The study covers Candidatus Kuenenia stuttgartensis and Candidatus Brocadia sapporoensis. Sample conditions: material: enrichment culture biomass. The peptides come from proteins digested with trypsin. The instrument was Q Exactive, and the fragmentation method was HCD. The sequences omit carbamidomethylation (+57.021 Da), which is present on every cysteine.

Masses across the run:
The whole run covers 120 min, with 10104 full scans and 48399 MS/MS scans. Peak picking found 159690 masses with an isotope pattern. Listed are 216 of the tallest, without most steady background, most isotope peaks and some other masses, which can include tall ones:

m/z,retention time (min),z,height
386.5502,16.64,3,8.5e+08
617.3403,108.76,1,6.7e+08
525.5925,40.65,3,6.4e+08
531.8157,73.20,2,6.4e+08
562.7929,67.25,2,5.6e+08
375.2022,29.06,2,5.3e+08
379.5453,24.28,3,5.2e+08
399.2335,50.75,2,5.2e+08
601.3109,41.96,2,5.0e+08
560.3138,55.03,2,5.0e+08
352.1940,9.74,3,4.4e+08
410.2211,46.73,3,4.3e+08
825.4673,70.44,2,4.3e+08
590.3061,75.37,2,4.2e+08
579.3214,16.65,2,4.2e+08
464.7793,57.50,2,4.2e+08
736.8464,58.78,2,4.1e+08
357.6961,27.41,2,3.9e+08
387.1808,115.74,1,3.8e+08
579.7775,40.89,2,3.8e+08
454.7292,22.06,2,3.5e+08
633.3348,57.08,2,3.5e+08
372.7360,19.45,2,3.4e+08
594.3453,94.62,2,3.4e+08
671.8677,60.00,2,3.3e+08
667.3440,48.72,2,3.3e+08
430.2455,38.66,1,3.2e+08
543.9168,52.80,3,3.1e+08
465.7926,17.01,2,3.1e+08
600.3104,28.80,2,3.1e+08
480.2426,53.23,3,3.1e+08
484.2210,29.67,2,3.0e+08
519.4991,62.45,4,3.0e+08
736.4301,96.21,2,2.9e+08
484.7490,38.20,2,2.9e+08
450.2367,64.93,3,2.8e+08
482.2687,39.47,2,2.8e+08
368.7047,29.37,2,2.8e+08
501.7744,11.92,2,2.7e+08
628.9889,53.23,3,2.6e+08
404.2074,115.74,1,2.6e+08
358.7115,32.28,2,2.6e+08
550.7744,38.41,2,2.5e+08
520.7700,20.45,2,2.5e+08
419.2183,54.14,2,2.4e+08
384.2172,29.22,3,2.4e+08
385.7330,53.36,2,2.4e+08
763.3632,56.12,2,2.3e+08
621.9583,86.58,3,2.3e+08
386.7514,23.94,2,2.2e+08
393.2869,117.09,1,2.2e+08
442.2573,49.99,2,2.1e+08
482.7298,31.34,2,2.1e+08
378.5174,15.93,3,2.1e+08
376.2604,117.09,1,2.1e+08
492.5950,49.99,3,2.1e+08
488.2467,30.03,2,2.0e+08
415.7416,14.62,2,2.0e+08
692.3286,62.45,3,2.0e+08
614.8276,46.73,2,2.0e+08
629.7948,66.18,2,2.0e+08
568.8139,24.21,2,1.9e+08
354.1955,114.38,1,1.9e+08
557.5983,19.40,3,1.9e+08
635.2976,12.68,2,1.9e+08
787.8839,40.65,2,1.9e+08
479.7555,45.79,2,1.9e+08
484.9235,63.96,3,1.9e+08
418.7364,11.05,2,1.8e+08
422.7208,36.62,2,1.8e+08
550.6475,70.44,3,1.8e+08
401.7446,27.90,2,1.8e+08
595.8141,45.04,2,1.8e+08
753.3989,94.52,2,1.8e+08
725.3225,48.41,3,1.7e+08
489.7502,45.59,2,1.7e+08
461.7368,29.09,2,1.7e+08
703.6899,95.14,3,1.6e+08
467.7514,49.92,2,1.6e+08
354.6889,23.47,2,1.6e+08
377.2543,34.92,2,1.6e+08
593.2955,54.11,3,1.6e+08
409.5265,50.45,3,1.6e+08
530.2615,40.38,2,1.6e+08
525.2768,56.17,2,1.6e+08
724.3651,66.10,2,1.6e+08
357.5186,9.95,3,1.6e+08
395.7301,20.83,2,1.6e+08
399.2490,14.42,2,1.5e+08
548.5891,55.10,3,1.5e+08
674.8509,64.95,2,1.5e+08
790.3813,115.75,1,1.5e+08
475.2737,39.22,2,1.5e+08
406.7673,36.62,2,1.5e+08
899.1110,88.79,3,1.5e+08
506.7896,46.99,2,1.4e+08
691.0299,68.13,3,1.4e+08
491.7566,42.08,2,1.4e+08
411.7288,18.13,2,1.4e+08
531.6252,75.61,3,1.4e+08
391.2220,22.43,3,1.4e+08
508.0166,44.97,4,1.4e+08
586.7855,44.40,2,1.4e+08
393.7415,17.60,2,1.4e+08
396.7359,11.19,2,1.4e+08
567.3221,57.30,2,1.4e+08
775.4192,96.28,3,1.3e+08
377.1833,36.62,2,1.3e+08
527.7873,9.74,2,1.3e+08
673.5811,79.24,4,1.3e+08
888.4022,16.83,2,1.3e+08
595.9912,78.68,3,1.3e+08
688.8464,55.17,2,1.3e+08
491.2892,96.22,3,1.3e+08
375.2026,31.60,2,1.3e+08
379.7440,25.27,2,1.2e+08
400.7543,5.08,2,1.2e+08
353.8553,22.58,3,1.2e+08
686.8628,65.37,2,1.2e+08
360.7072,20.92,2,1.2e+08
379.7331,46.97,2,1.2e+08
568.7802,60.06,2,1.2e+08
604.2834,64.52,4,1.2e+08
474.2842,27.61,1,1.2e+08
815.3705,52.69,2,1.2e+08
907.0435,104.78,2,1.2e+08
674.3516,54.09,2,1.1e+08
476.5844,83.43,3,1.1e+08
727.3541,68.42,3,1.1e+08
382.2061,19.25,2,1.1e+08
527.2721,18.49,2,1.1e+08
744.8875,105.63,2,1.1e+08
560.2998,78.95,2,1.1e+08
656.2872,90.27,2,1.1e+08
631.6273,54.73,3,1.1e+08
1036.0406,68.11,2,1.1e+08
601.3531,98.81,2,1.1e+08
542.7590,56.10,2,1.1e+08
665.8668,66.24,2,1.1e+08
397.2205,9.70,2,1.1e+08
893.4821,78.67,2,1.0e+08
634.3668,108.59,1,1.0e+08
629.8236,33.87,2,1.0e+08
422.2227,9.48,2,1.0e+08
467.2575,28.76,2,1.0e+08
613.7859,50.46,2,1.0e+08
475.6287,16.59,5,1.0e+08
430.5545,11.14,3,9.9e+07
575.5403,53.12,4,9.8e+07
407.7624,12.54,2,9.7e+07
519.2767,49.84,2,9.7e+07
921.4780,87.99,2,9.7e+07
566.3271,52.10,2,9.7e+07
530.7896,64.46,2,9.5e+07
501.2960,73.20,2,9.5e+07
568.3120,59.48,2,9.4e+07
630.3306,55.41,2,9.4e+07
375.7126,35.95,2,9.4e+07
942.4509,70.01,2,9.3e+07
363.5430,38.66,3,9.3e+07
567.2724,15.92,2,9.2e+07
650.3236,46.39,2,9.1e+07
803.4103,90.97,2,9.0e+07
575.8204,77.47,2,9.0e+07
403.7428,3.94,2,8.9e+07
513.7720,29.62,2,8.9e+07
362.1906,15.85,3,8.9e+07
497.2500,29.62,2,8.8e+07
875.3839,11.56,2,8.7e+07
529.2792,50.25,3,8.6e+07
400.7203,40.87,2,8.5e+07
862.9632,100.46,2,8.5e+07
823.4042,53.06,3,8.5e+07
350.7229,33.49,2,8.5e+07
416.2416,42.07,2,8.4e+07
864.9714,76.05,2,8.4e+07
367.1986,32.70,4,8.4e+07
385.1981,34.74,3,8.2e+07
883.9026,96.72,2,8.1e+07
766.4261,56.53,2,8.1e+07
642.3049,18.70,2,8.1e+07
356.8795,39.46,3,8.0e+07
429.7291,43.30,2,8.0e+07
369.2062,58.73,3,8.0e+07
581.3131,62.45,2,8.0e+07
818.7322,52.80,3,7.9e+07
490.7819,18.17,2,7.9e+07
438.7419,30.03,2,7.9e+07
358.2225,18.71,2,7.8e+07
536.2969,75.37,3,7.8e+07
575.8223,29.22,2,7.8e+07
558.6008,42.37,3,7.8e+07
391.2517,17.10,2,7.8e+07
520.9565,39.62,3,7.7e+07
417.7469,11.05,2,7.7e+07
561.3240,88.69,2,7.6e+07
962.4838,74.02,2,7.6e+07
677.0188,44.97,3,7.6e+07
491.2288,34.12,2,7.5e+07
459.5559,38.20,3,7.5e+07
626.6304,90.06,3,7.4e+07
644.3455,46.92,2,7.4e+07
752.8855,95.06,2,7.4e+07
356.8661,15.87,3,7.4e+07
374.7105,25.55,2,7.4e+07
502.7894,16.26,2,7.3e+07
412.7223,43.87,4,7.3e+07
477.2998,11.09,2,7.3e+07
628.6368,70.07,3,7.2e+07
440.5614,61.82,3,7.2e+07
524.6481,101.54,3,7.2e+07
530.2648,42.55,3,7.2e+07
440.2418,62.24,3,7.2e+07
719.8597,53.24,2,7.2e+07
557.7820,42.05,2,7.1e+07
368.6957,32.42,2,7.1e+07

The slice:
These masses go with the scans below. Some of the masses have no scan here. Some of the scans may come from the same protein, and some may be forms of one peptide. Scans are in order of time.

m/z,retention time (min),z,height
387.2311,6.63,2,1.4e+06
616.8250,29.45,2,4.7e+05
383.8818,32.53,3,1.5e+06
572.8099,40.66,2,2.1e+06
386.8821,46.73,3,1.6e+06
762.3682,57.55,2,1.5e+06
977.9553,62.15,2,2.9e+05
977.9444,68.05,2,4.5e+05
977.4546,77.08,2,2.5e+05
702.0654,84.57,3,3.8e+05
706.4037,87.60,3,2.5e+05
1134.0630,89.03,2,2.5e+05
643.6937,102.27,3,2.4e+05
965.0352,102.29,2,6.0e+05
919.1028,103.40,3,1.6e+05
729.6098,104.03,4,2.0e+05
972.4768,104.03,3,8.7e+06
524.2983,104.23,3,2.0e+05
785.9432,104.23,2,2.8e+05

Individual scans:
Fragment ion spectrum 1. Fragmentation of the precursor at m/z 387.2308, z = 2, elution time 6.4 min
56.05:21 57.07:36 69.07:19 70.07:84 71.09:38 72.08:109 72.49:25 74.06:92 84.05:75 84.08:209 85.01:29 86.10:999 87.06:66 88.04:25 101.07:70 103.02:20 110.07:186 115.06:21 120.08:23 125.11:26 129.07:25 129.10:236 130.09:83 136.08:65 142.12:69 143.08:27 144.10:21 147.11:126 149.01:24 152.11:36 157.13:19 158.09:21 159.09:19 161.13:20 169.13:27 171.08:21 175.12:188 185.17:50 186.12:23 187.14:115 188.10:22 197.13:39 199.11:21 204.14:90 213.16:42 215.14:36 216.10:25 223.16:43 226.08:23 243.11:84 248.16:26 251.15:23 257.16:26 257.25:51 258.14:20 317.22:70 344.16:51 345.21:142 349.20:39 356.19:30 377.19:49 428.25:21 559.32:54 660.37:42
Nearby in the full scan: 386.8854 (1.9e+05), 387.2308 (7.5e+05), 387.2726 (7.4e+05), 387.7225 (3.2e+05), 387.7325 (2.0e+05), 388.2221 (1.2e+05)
Peptide call: LTNQLGK - 95%
Fragment matches:
m/z 147.11: y1
m/z 204.14: y2
m/z 317.22: y3
m/z 559.32: y5
m/z 660.37: y6
m/z 215.14: b2
m/z 129.10: y1-H2O
m/z 130.09: y1-NH3
m/z 186.12: y2-H2O
m/z 428.25: y4-NH3
m/z 197.13: b2-H2O
m/z 187.14: a2
m/z 344.16: int. TNQ
m/z 356.19: int. NQL
m/z 74.06: T immonium
m/z 84.05: Q-NH3 immonium
m/z 84.08: K-NH3 immonium
m/z 86.10: L/I immonium
m/z 87.06: N immonium
m/z 101.07: Q immonium

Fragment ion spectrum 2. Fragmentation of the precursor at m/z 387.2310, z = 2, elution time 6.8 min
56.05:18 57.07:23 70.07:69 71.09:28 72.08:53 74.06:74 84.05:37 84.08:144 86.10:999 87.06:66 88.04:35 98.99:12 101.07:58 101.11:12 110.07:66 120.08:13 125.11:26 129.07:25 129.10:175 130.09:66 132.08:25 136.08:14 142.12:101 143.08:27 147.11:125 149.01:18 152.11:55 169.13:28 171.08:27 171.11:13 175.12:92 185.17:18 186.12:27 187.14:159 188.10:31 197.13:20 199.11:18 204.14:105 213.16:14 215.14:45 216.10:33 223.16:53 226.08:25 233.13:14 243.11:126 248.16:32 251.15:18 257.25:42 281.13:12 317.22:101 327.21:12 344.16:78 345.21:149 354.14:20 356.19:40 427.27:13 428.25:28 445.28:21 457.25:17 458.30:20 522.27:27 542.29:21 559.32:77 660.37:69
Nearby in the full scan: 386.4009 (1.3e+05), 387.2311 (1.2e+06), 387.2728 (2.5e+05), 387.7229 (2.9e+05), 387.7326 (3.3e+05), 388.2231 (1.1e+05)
The same precursor as scan 1 and at about the same time. Recurring here: scan 1's b2, y1, y2, y3, y5 and y6.
Peptide call: LTNQLGK - 99%
Fragment matches:
m/z 147.11: y1
m/z 204.14: y2
m/z 317.22: y3
m/z 445.28: y4
m/z 559.32: y5
m/z 660.37: y6
m/z 215.14: b2
m/z 457.25: b4
m/z 129.10: y1-H2O
m/z 130.09: y1-NH3
m/z 186.12: y2-H2O
m/z 427.27: y4-H2O
m/z 428.25: y4-NH3
m/z 542.29: y5-NH3
m/z 197.13: b2-H2O
m/z 187.14: a2
m/z 171.11: int. LG
m/z 188.10: int. TN-CO
m/z 216.10: int. TN
m/z 243.11: int. NQ
m/z 344.16: int. TNQ
m/z 356.19: int. NQL
m/z 74.06: T immonium
m/z 84.05: Q-NH3 immonium
m/z 84.08: K-NH3 immonium
m/z 86.10: L/I immonium
m/z 87.06: N immonium
m/z 101.07: Q immonium
m/z 101.11: K immonium

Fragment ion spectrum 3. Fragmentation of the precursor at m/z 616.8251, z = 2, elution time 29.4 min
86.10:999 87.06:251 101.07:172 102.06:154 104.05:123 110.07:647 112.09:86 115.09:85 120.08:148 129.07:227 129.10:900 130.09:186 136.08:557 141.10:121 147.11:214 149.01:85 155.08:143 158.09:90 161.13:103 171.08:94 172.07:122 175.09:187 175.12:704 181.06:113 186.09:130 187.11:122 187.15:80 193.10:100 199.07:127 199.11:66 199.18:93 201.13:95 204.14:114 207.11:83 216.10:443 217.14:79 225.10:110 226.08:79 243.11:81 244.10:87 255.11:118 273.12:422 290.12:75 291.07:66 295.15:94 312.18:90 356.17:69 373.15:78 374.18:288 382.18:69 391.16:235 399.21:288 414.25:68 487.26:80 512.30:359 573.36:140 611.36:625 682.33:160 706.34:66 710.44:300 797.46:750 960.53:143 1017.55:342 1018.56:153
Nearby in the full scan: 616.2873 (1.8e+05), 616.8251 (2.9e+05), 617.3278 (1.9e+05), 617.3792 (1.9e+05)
Peptide call: TNGYSVVISHR - 99%
Fragment matches:
m/z 175.12: y1
m/z 312.18: y2
m/z 399.21: y3
m/z 512.30: y4
m/z 611.36: y5
m/z 710.44: y6
m/z 797.46: y7
m/z 960.53: y8
m/z 1017.55: y9
m/z 216.10: b2
m/z 273.12: b3
m/z 158.09: y1-NH3
m/z 295.15: y2-NH3
m/z 382.18: y3-NH3
m/z 199.07: b2-NH3
m/z 255.11: b3-H2O
m/z 172.07: int. NG
m/z 187.11: int. SV
m/z 201.13: int. IS
m/z 225.10: int. SH
m/z 86.10: L/I immonium
m/z 87.06: N immonium
m/z 110.07: H immonium
m/z 112.09: R-NH3 immonium
m/z 136.08: Y immonium

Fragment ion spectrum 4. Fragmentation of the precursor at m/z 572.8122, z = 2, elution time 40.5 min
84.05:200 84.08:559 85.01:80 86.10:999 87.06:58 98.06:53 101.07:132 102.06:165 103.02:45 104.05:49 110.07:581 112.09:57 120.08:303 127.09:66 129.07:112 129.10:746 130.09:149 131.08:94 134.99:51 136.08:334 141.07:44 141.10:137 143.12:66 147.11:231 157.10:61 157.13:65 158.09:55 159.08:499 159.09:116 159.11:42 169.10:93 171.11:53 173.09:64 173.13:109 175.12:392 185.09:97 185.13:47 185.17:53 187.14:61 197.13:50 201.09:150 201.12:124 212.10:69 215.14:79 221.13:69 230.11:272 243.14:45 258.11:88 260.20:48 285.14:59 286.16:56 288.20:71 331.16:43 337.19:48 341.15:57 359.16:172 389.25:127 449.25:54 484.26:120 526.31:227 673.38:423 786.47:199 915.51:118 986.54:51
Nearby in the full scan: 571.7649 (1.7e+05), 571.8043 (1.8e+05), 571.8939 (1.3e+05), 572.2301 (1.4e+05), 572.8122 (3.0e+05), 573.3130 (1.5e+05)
Peptide call: TGAEIFHTLR - 99%
Fragment matches:
m/z 175.12: y1
m/z 288.20: y2
m/z 389.25: y3
m/z 526.31: y4
m/z 673.38: y5
m/z 337.19: y5²⁺
m/z 786.47: y6
m/z 915.51: y7
m/z 986.54: y8
m/z 159.08: b2
m/z 230.11: b3
m/z 359.16: b4
m/z 158.09: y1-NH3
m/z 449.25: y7-H2O²⁺
m/z 141.07: b2-H2O
m/z 212.10: b3-H2O
m/z 341.15: b4-H2O
m/z 131.08: a2
m/z 331.16: a4
m/z 101.07: int. GA-CO
m/z 129.07: int. GA
m/z 173.09: int. AE-CO
m/z 187.14: int. TL-CO
m/z 197.13: int. TL-H2O
m/z 201.09: int. AE
m/z 215.14: int. TL
m/z 243.14: int. EI
m/z 258.11: int. GAE
m/z 285.14: int. FH
m/z 84.05: E-H2O immonium
m/z 86.10: L/I immonium
m/z 102.06: E immonium
m/z 110.07: H immonium
m/z 112.09: R-NH3 immonium
m/z 120.08: F immonium

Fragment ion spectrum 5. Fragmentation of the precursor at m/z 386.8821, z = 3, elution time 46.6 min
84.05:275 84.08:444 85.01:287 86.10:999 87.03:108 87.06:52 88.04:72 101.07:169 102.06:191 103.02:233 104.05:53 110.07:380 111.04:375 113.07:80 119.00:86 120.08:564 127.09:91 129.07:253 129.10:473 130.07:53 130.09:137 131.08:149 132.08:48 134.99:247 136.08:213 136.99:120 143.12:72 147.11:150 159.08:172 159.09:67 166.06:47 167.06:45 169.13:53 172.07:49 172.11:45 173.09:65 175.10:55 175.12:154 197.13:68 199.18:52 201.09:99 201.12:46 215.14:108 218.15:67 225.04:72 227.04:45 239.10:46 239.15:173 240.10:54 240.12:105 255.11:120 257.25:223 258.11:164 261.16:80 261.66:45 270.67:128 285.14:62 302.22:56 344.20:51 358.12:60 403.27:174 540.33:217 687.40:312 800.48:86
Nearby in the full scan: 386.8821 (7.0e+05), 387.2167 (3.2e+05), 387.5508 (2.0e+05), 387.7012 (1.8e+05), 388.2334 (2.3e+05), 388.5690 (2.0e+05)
Against scan 4, this peptide measures about 14.01 Da heavier. Shared peaks include scan 4's b2. Shifted by that mass, divided by the ion's charge: scan 4's y2 to 302.22, y3 to 403.27, y4 to 540.33, y5 to 687.40, y5²⁺ to 344.20.
Peptide call: TGAEIFHTLR[Methyl] - 75%; or none of these - 25%
Fragment matches:
m/z 302.22: y2
m/z 403.27: y3
m/z 540.33: y4
m/z 270.67: y4²⁺
m/z 687.40: y5
m/z 344.20: y5²⁺
m/z 800.48: y6
m/z 159.08: b2
m/z 172.11: y1-NH3
m/z 261.66: y4-H2O²⁺
m/z 131.08: a2
m/z 240.10: int. GAE-H2O
m/z 258.11: int. GAE
m/z 84.05: E-H2O immonium
m/z 86.10: L/I immonium
m/z 102.06: E immonium
m/z 110.07: H immonium
m/z 120.08: F immonium

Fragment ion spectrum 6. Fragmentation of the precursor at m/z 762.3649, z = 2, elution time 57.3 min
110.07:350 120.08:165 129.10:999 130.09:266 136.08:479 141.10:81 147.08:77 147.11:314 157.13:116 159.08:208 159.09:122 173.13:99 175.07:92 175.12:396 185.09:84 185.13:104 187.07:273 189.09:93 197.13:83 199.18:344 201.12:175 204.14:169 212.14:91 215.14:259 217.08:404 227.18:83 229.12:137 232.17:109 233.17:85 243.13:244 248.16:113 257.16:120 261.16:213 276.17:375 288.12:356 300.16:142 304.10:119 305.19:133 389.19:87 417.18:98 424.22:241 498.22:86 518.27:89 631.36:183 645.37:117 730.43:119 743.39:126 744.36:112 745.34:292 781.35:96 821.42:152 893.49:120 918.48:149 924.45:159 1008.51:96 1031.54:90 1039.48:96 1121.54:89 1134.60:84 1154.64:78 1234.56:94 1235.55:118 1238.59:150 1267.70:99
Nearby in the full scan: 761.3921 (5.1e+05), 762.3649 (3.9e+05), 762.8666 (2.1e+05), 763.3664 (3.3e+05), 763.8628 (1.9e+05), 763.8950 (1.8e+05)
Peptide call: IEEDLSDNAIYGGK - 90%
Fragment matches:
m/z 147.11: y1
m/z 204.14: y2
m/z 261.16: y3
m/z 424.22: y4
m/z 924.45: y9
m/z 243.13: b2
m/z 129.10: y1-H2O
m/z 130.09: y1-NH3
m/z 215.14: a2
m/z 136.08: Y immonium

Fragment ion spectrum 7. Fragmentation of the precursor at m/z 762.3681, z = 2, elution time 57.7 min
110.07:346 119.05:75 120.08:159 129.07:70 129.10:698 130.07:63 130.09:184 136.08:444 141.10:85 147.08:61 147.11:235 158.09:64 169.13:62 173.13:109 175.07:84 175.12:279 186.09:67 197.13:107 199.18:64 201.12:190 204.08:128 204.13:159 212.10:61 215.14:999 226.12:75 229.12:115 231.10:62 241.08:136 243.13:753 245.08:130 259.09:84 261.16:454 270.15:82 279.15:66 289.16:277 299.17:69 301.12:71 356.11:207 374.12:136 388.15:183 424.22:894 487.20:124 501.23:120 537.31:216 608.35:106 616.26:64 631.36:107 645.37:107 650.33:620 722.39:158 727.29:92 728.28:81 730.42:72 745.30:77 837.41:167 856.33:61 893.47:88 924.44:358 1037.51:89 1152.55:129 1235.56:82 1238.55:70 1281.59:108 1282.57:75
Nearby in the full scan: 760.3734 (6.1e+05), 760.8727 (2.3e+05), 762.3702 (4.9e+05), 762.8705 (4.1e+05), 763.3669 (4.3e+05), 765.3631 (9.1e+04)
Same precursor as scan 6 and at about the same time. Shared peaks include that scan's b2, y1, y2, y3, y4 and y9.
Peptide call: IEEDLSDNAIYGGK - 99%
Fragment matches:
m/z 147.11: y1
m/z 204.13: y2
m/z 261.16: y3
m/z 424.22: y4
m/z 537.31: y5
m/z 608.35: y6
m/z 722.39: y7
m/z 837.41: y8
m/z 924.44: y9
m/z 1152.55: y11
m/z 1281.59: y12
m/z 243.13: b2
m/z 487.20: b4
m/z 129.10: y1-H2O
m/z 130.09: y1-NH3
m/z 215.14: a2
m/z 158.09: int. NA-CO
m/z 173.13: int. LS-CO
m/z 186.09: int. NA
m/z 201.12: int. LS
m/z 229.12: int. DL
m/z 231.10: int. EE-CO
m/z 241.08: int. EE-H2O
m/z 245.08: int. ED
m/z 259.09: int. EE
m/z 299.17: int. NAI
m/z 301.12: int. DNA
m/z 356.11: int. EED-H2O
m/z 374.12: int. EED
m/z 388.15: int. SDNA
m/z 136.08: Y immonium

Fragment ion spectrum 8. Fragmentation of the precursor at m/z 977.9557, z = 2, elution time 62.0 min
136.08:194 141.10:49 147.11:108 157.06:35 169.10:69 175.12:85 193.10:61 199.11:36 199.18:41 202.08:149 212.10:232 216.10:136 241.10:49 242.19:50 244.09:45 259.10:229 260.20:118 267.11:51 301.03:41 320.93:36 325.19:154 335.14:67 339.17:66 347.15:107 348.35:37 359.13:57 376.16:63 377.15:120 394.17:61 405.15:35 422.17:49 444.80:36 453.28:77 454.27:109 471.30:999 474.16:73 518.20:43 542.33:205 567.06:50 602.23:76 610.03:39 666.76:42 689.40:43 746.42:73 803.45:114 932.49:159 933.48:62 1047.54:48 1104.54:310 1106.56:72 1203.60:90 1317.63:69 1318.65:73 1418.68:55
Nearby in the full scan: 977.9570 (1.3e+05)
Peptide call: SNGYNTNVGDEGGFAPNLK selected as M+1 - 98%
Fragment matches:
m/z 147.11: y1
m/z 260.20: y2
m/z 471.30: y4
m/z 542.33: y5
m/z 689.40: y6
m/z 746.42: y7
m/z 803.45: y8
m/z 932.49: y9
m/z 1104.54: y11
m/z 1203.60: y12
m/z 1418.68: y14
m/z 202.08: b2
m/z 259.10: b3
m/z 422.17: b4
m/z 242.19: y2-H2O
m/z 453.28: y4-H2O
m/z 454.27: y4-NH3
m/z 241.10: b3-H2O
m/z 405.15: b4-NH3
m/z 518.20: b5-H2O
m/z 394.17: a4
m/z 141.10: int. AP-CO
m/z 169.10: int. AP
m/z 212.10: int. PN
m/z 216.10: int. NT
m/z 244.09: int. EGG
m/z 325.19: int. PNL
m/z 335.14: int. NGY
m/z 136.08: Y immonium

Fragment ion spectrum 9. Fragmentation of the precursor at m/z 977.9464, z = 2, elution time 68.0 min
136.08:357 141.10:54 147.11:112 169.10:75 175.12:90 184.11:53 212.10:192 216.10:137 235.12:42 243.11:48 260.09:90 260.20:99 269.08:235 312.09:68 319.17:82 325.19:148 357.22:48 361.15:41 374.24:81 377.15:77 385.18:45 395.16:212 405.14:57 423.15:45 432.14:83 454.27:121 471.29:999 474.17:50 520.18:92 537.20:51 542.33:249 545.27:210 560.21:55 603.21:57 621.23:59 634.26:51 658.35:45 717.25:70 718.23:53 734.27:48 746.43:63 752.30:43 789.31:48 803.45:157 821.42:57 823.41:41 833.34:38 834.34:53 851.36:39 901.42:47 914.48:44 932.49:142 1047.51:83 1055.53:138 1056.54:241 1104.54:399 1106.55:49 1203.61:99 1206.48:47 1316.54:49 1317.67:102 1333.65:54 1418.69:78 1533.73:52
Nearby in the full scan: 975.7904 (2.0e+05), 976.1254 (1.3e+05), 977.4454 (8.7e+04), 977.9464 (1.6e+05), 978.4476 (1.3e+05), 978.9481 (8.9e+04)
Peptide call: SN[Deamidated]GYNTNVGDEGGFAPNLK - 95%
Fragment matches:
m/z 147.11: y1
m/z 260.20: y2
m/z 374.24: y3
m/z 471.29: y4
m/z 542.33: y5
m/z 746.43: y7
m/z 803.45: y8
m/z 932.49: y9
m/z 1047.51: y10
m/z 1104.54: y11
m/z 1203.61: y12
m/z 1317.67: y13
m/z 1418.69: y14
m/z 260.09: b3
m/z 423.15: b4
m/z 537.20: b5
m/z 752.30: b7
m/z 851.36: b8
m/z 357.22: y3-NH3
m/z 454.27: y4-NH3
m/z 914.48: y9-H2O
m/z 405.14: b4-H2O
m/z 520.18: b5-NH3
m/z 621.23: b6-NH3
m/z 734.27: b7-H2O
m/z 833.34: b8-H2O
m/z 834.34: b8-NH3
m/z 395.16: a4
m/z 141.10: int. AP-CO
m/z 169.10: int. AP
m/z 184.11: int. PN-CO
m/z 212.10: int. PN
m/z 216.10: int. NT
m/z 325.19: int. PNL
m/z 136.08: Y immonium

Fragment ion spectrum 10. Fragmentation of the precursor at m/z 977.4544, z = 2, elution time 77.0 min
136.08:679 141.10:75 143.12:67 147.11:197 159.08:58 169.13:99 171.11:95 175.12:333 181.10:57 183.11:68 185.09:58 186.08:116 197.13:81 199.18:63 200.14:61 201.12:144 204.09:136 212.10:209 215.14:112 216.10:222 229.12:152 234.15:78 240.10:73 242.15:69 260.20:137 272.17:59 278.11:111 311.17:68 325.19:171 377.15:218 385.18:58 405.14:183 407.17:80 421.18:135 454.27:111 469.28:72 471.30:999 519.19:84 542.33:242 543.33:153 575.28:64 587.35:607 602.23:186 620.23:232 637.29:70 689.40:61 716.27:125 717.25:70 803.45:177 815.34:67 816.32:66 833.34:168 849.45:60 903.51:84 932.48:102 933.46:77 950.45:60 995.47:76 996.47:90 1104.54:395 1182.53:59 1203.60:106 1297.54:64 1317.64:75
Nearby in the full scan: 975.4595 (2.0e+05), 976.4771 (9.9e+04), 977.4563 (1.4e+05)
Against scan 9, the neutral mass is about 0.98 Da lighter. Recurring here: that scan's y2, y4, y5, y8, y9, y11, y12 and y13.
Peptide call: SNGYNTNVGDEGGFAPNLK - 99%
Fragment matches:
m/z 147.11: y1
m/z 260.20: y2
m/z 471.30: y4
m/z 542.33: y5
m/z 689.40: y6
m/z 803.45: y8
m/z 932.48: y9
m/z 1104.54: y11
m/z 1203.60: y12
m/z 1317.64: y13
m/z 454.27: y4-NH3
m/z 405.14: b4-NH3
m/z 519.19: b5-NH3
m/z 620.23: b6-NH3
m/z 833.34: b8-NH3
m/z 212.10: int. PN
m/z 216.10: int. NT
m/z 278.11: int. YN
m/z 325.19: int. PNL
m/z 136.08: Y immonium

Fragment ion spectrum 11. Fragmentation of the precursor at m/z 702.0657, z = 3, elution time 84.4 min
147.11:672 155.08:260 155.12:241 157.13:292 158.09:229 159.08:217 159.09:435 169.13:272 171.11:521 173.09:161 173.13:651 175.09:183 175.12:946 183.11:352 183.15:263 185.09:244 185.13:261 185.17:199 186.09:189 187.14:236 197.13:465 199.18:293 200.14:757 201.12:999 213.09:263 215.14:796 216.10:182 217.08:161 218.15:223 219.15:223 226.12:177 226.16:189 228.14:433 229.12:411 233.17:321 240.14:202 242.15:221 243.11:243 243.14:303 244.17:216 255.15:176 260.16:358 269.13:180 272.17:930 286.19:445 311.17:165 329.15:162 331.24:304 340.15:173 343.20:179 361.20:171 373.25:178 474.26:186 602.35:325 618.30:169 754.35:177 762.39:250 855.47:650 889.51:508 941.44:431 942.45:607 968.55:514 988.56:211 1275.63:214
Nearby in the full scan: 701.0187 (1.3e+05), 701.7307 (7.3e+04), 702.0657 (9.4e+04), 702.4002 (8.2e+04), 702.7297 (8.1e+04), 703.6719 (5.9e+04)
Peptide call: KVQIVGDDIFVTNTEILAK selected as M+1 - 90%
Fragment matches:
m/z 147.11: y1
m/z 218.15: y2
m/z 331.24: y3
m/z 889.51: y8
m/z 988.56: y9
m/z 855.47: b8
m/z 968.55: b9
m/z 200.14: y2-H2O
m/z 201.12: y2-NH3
m/z 226.16: b4-H2O²⁺

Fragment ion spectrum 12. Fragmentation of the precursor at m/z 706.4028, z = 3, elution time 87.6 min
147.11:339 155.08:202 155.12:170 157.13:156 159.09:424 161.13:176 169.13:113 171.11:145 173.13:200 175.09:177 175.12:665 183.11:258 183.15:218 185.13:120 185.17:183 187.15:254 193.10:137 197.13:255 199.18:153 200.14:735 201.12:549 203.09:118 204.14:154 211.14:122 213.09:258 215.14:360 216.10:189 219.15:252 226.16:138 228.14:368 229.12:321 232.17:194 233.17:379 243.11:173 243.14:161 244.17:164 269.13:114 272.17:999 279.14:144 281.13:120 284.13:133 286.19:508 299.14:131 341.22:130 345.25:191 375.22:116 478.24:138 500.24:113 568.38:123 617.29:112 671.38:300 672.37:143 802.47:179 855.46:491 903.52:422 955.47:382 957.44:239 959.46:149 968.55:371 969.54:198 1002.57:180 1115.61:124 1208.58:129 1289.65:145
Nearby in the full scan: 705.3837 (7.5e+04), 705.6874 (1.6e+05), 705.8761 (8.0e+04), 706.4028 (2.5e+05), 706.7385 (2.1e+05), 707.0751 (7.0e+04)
Peptide call: unknown

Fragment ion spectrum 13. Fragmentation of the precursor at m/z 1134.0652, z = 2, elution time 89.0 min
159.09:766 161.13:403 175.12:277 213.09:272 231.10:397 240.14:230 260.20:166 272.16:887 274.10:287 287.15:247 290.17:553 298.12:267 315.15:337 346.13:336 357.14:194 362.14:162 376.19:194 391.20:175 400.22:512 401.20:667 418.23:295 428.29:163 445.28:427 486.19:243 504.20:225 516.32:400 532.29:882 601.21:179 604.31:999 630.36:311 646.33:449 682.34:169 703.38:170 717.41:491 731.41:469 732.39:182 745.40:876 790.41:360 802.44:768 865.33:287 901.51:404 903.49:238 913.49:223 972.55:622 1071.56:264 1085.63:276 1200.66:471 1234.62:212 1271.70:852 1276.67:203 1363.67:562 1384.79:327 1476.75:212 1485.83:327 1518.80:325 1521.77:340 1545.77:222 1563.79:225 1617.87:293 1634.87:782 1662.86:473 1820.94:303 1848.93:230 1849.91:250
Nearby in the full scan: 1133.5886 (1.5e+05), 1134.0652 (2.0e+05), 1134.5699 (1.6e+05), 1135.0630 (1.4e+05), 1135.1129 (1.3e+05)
Peptide call: SGETEDYTIADIAVATNAGQIK - 99%
Fragment matches:
m/z 260.20: y2
m/z 445.28: y4
m/z 516.32: y5
m/z 630.36: y6
m/z 731.41: y7
m/z 802.44: y8
m/z 901.51: y9
m/z 972.55: y10
m/z 1085.63: y11
m/z 1200.66: y12
m/z 1271.70: y13
m/z 1384.79: y14
m/z 1485.83: y15
m/z 274.10: b3
m/z 504.20: b5
m/z 357.14: b4-H2O
m/z 486.19: b5-H2O
m/z 601.21: b6-H2O
m/z 865.33: b8-H2O
m/z 272.16: int. VAT
m/z 346.13: int. TED
m/z 401.20: int. TIAD
Another precursor seems to contribute: FKDFIVLEGETTIEEIKEK/2 at m/z 1134.61, with b3 391.20, y11 1276.67, y13 1518.80, y14 1617.87

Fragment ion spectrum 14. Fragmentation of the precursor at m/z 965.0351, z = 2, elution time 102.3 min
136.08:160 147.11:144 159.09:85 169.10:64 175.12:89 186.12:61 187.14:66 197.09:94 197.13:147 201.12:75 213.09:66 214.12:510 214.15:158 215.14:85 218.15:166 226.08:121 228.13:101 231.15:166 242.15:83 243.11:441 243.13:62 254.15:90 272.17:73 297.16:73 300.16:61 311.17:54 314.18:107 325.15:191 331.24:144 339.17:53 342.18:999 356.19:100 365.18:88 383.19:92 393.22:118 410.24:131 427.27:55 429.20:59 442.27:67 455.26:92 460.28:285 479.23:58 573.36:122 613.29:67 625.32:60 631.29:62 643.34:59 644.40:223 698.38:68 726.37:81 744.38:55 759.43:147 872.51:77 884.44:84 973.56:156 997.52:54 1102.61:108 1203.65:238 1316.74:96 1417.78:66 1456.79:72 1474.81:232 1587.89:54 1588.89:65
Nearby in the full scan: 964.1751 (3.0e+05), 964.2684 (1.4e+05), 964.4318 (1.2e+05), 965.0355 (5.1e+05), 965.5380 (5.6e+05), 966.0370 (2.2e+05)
Peptide call: VNQIGTLTETLDAIELAK - 99%
Fragment matches:
m/z 147.11: y1
m/z 218.15: y2
m/z 331.24: y3
m/z 460.28: y4
m/z 573.36: y5
m/z 644.40: y6
m/z 759.43: y7
m/z 872.51: y8
m/z 973.56: y9
m/z 1102.61: y10
m/z 1203.65: y11
m/z 1316.74: y12
m/z 1417.78: y13
m/z 1474.81: y14
m/z 1587.89: y15
m/z 214.12: b2
m/z 342.18: b3
m/z 455.26: b4
m/z 201.12: y2-NH3
m/z 442.27: y4-H2O
m/z 1456.79: y14-H2O
m/z 197.09: b2-NH3
m/z 325.15: b3-NH3
m/z 186.12: a2
m/z 427.27: a4
m/z 187.14: int. TL-CO
m/z 197.13: int. TL-H2O
m/z 214.15: int. QI-CO
m/z 215.14: int. TL
m/z 242.15: int. QI
m/z 243.11: int. NQ
m/z 243.13: int. IE
m/z 300.16: int. LDA
m/z 429.20: int. DAIE
m/z 1588.89: y15 iso1

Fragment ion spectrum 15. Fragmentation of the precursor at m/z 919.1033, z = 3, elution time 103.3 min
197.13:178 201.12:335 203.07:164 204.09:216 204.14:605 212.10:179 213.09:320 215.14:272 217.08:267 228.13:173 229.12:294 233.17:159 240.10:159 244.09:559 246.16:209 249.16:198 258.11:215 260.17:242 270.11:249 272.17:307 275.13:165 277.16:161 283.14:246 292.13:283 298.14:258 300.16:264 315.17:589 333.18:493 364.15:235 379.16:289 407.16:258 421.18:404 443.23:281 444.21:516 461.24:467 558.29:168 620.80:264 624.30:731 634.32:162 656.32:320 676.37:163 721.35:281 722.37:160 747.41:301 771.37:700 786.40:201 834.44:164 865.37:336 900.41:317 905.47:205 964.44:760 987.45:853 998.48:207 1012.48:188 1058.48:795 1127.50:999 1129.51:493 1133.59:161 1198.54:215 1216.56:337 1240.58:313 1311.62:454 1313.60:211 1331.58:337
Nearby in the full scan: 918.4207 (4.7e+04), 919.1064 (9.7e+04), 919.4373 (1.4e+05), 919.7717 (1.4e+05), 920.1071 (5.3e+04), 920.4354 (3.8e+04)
Peptide call: DAGYSAGKDVYLALDSAASEFYQEGK - 99%
Fragment matches:
m/z 204.14: y2
m/z 333.18: y3
m/z 461.24: y4
m/z 624.30: y5
m/z 771.37: y6
m/z 900.41: y7
m/z 987.45: y8
m/z 1058.48: y9
m/z 1129.51: y10
m/z 1216.56: y11
m/z 1331.58: y12
m/z 244.09: b3
m/z 407.16: b4
m/z 865.37: b9
m/z 964.44: b10
m/z 1127.50: b11
m/z 1240.58: b12
m/z 620.80: b12²⁺
m/z 1311.62: b13
m/z 656.32: b13²⁺
m/z 315.17: y3-H2O
m/z 443.23: y4-H2O
m/z 444.21: y4-NH3
m/z 1198.54: y11-H2O
m/z 379.16: a4
m/z 201.12: int. LD-CO
m/z 203.07: int. DS
m/z 217.08: int. SE
m/z 229.12: int. LD
m/z 240.10: int. QE-H2O
m/z 249.16: int. YL-CO
m/z 258.11: int. QE
m/z 277.16: int. YL
m/z 292.13: int. YQ
m/z 300.16: int. ALD
m/z 364.15: int. SEF

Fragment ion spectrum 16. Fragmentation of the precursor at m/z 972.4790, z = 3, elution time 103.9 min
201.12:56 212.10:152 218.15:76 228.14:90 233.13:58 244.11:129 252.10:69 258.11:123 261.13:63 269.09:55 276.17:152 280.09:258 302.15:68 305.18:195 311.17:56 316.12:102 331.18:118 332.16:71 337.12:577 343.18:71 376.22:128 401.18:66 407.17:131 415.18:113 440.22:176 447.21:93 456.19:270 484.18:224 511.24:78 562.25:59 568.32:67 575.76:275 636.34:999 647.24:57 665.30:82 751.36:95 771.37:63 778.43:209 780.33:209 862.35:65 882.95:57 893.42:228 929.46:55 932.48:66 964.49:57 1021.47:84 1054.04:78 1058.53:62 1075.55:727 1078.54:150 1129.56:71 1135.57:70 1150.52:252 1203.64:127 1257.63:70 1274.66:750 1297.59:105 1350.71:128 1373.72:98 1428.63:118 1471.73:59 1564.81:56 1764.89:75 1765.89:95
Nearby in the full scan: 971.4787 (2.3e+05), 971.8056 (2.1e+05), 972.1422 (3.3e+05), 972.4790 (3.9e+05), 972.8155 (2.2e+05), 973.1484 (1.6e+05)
Peptide call: HADNNLDIQEFMIVPVNADSFANALR selected as M+1 - 90%
Fragment matches:
m/z 778.43: y7
m/z 964.49: y9
m/z 1078.54: y10
m/z 1274.66: y12
m/z 1373.72: y13
m/z 665.30: b6
m/z 780.33: b7
m/z 893.42: b8
m/z 447.21: b8²⁺
m/z 1021.47: b9
m/z 511.24: b9²⁺
m/z 1150.52: b10
m/z 575.76: b10²⁺
m/z 1297.59: b11
m/z 1428.63: b12
m/z 771.37: b13²⁺
m/z 1257.63: y12-NH3
m/z 311.17: int. PVN

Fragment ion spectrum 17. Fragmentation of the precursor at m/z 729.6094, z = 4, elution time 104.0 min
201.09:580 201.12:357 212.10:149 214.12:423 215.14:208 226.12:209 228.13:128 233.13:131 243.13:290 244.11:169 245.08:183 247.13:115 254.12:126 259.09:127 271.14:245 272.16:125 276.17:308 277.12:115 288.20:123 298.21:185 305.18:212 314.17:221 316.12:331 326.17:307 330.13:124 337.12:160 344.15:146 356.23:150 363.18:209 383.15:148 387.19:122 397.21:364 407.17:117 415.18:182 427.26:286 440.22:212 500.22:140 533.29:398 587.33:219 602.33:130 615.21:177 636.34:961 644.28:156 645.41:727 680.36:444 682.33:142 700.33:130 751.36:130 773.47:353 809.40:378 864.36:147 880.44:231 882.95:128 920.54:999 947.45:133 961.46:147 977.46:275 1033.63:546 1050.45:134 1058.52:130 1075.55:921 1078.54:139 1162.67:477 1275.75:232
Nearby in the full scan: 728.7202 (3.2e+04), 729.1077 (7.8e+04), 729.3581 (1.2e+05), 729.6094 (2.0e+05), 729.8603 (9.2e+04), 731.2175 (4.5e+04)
Peptide call: not identified

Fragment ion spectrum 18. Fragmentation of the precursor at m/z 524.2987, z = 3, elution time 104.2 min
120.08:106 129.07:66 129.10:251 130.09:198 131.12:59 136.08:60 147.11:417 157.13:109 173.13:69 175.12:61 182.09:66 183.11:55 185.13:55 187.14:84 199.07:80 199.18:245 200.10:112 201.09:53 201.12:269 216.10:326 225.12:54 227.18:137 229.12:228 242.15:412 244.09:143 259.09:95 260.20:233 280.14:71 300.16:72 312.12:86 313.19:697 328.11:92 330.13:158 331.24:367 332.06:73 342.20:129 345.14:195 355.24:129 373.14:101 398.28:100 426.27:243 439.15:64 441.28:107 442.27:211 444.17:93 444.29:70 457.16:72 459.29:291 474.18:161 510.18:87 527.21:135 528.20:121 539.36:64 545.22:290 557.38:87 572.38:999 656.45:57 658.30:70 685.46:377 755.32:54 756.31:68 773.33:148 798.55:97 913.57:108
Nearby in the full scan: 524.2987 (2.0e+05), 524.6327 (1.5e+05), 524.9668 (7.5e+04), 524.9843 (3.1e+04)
Peptide call: TNEEAIDLILQAIK - 99%
Fragment matches:
m/z 147.11: y1
m/z 260.20: y2
m/z 331.24: y3
m/z 459.29: y4
m/z 572.38: y5
m/z 685.46: y6
m/z 798.55: y7
m/z 913.57: y8
m/z 216.10: b2
m/z 345.14: b3
m/z 474.18: b4
m/z 545.22: b5
m/z 658.30: b6
m/z 773.33: b7
m/z 129.10: y1-H2O
m/z 130.09: y1-NH3
m/z 441.28: y4-H2O
m/z 442.27: y4-NH3
m/z 199.07: b2-NH3
m/z 328.11: b3-NH3
m/z 457.16: b4-NH3
m/z 527.21: b5-H2O
m/z 528.20: b5-NH3
m/z 755.32: b7-H2O
m/z 756.31: b7-NH3
m/z 157.13: int. AI-CO
m/z 185.13: int. AI
m/z 199.18: int. LI-CO
m/z 200.10: int. QA
m/z 201.09: int. EA
m/z 201.12: int. ID-CO
m/z 227.18: int. LI
m/z 229.12: int. ID
m/z 242.15: int. LQ
m/z 244.09: int. NE
m/z 259.09: int. EE
m/z 300.16: int. AID
m/z 312.12: int. EEA-H2O
m/z 313.19: int. LQA
m/z 330.13: int. EEA
m/z 342.20: int. IDL
m/z 355.24: int. ILQ
m/z 373.14: int. NEE
m/z 426.27: int. ILQA
m/z 444.17: int. NEEA

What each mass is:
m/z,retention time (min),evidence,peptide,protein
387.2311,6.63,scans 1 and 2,LTNQLGK,eno
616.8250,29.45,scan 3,TNGYSVVISHR,eno
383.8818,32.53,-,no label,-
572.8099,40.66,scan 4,TGAEIFHTLR,eno
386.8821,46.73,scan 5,TGAEIFHTLR[Methyl] (uncertain),"eno, if the peptide is right"
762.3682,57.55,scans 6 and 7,IEEDLSDNAIYGGK,eno
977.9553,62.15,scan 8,SNGYNTNVGDEGGFAPNLK selected as M+1,eno
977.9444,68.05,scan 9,SN[Deamidated]GYNTNVGDEGGFAPNLK,eno
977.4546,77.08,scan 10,SNGYNTNVGDEGGFAPNLK,eno
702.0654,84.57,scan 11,KVQIVGDDIFVTNTEILAK selected as M+1,eno
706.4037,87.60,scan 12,no label,-
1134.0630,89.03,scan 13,SGETEDYTIADIAVATNAGQIK,eno
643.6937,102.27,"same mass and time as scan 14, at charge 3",VNQIGTLTETLDAIELAK,eno
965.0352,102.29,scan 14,VNQIGTLTETLDAIELAK,eno
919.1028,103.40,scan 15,DAGYSAGKDVYLALDSAASEFYQEGK,eno
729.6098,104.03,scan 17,no label,-
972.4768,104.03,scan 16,HADNNLDIQEFMIVPVNADSFANALR selected as M+1,eno
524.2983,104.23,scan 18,TNEEAIDLILQAIK,eno
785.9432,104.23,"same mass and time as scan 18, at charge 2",TNEEAIDLILQAIK,eno

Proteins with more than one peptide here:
- Scans 1, 2, 3, 4, 6, 7, 8, 9, 10, 11, 13, 14, 15, 16 and 18: 11 peptides of Enolase (eno, Q1PYT0, Kuenenia stuttgartiensis). These scans cover residues 156-191, 196-254, 301-326, 340-390 and 409-422 of its 430 residues. Scan 5 may belong here too.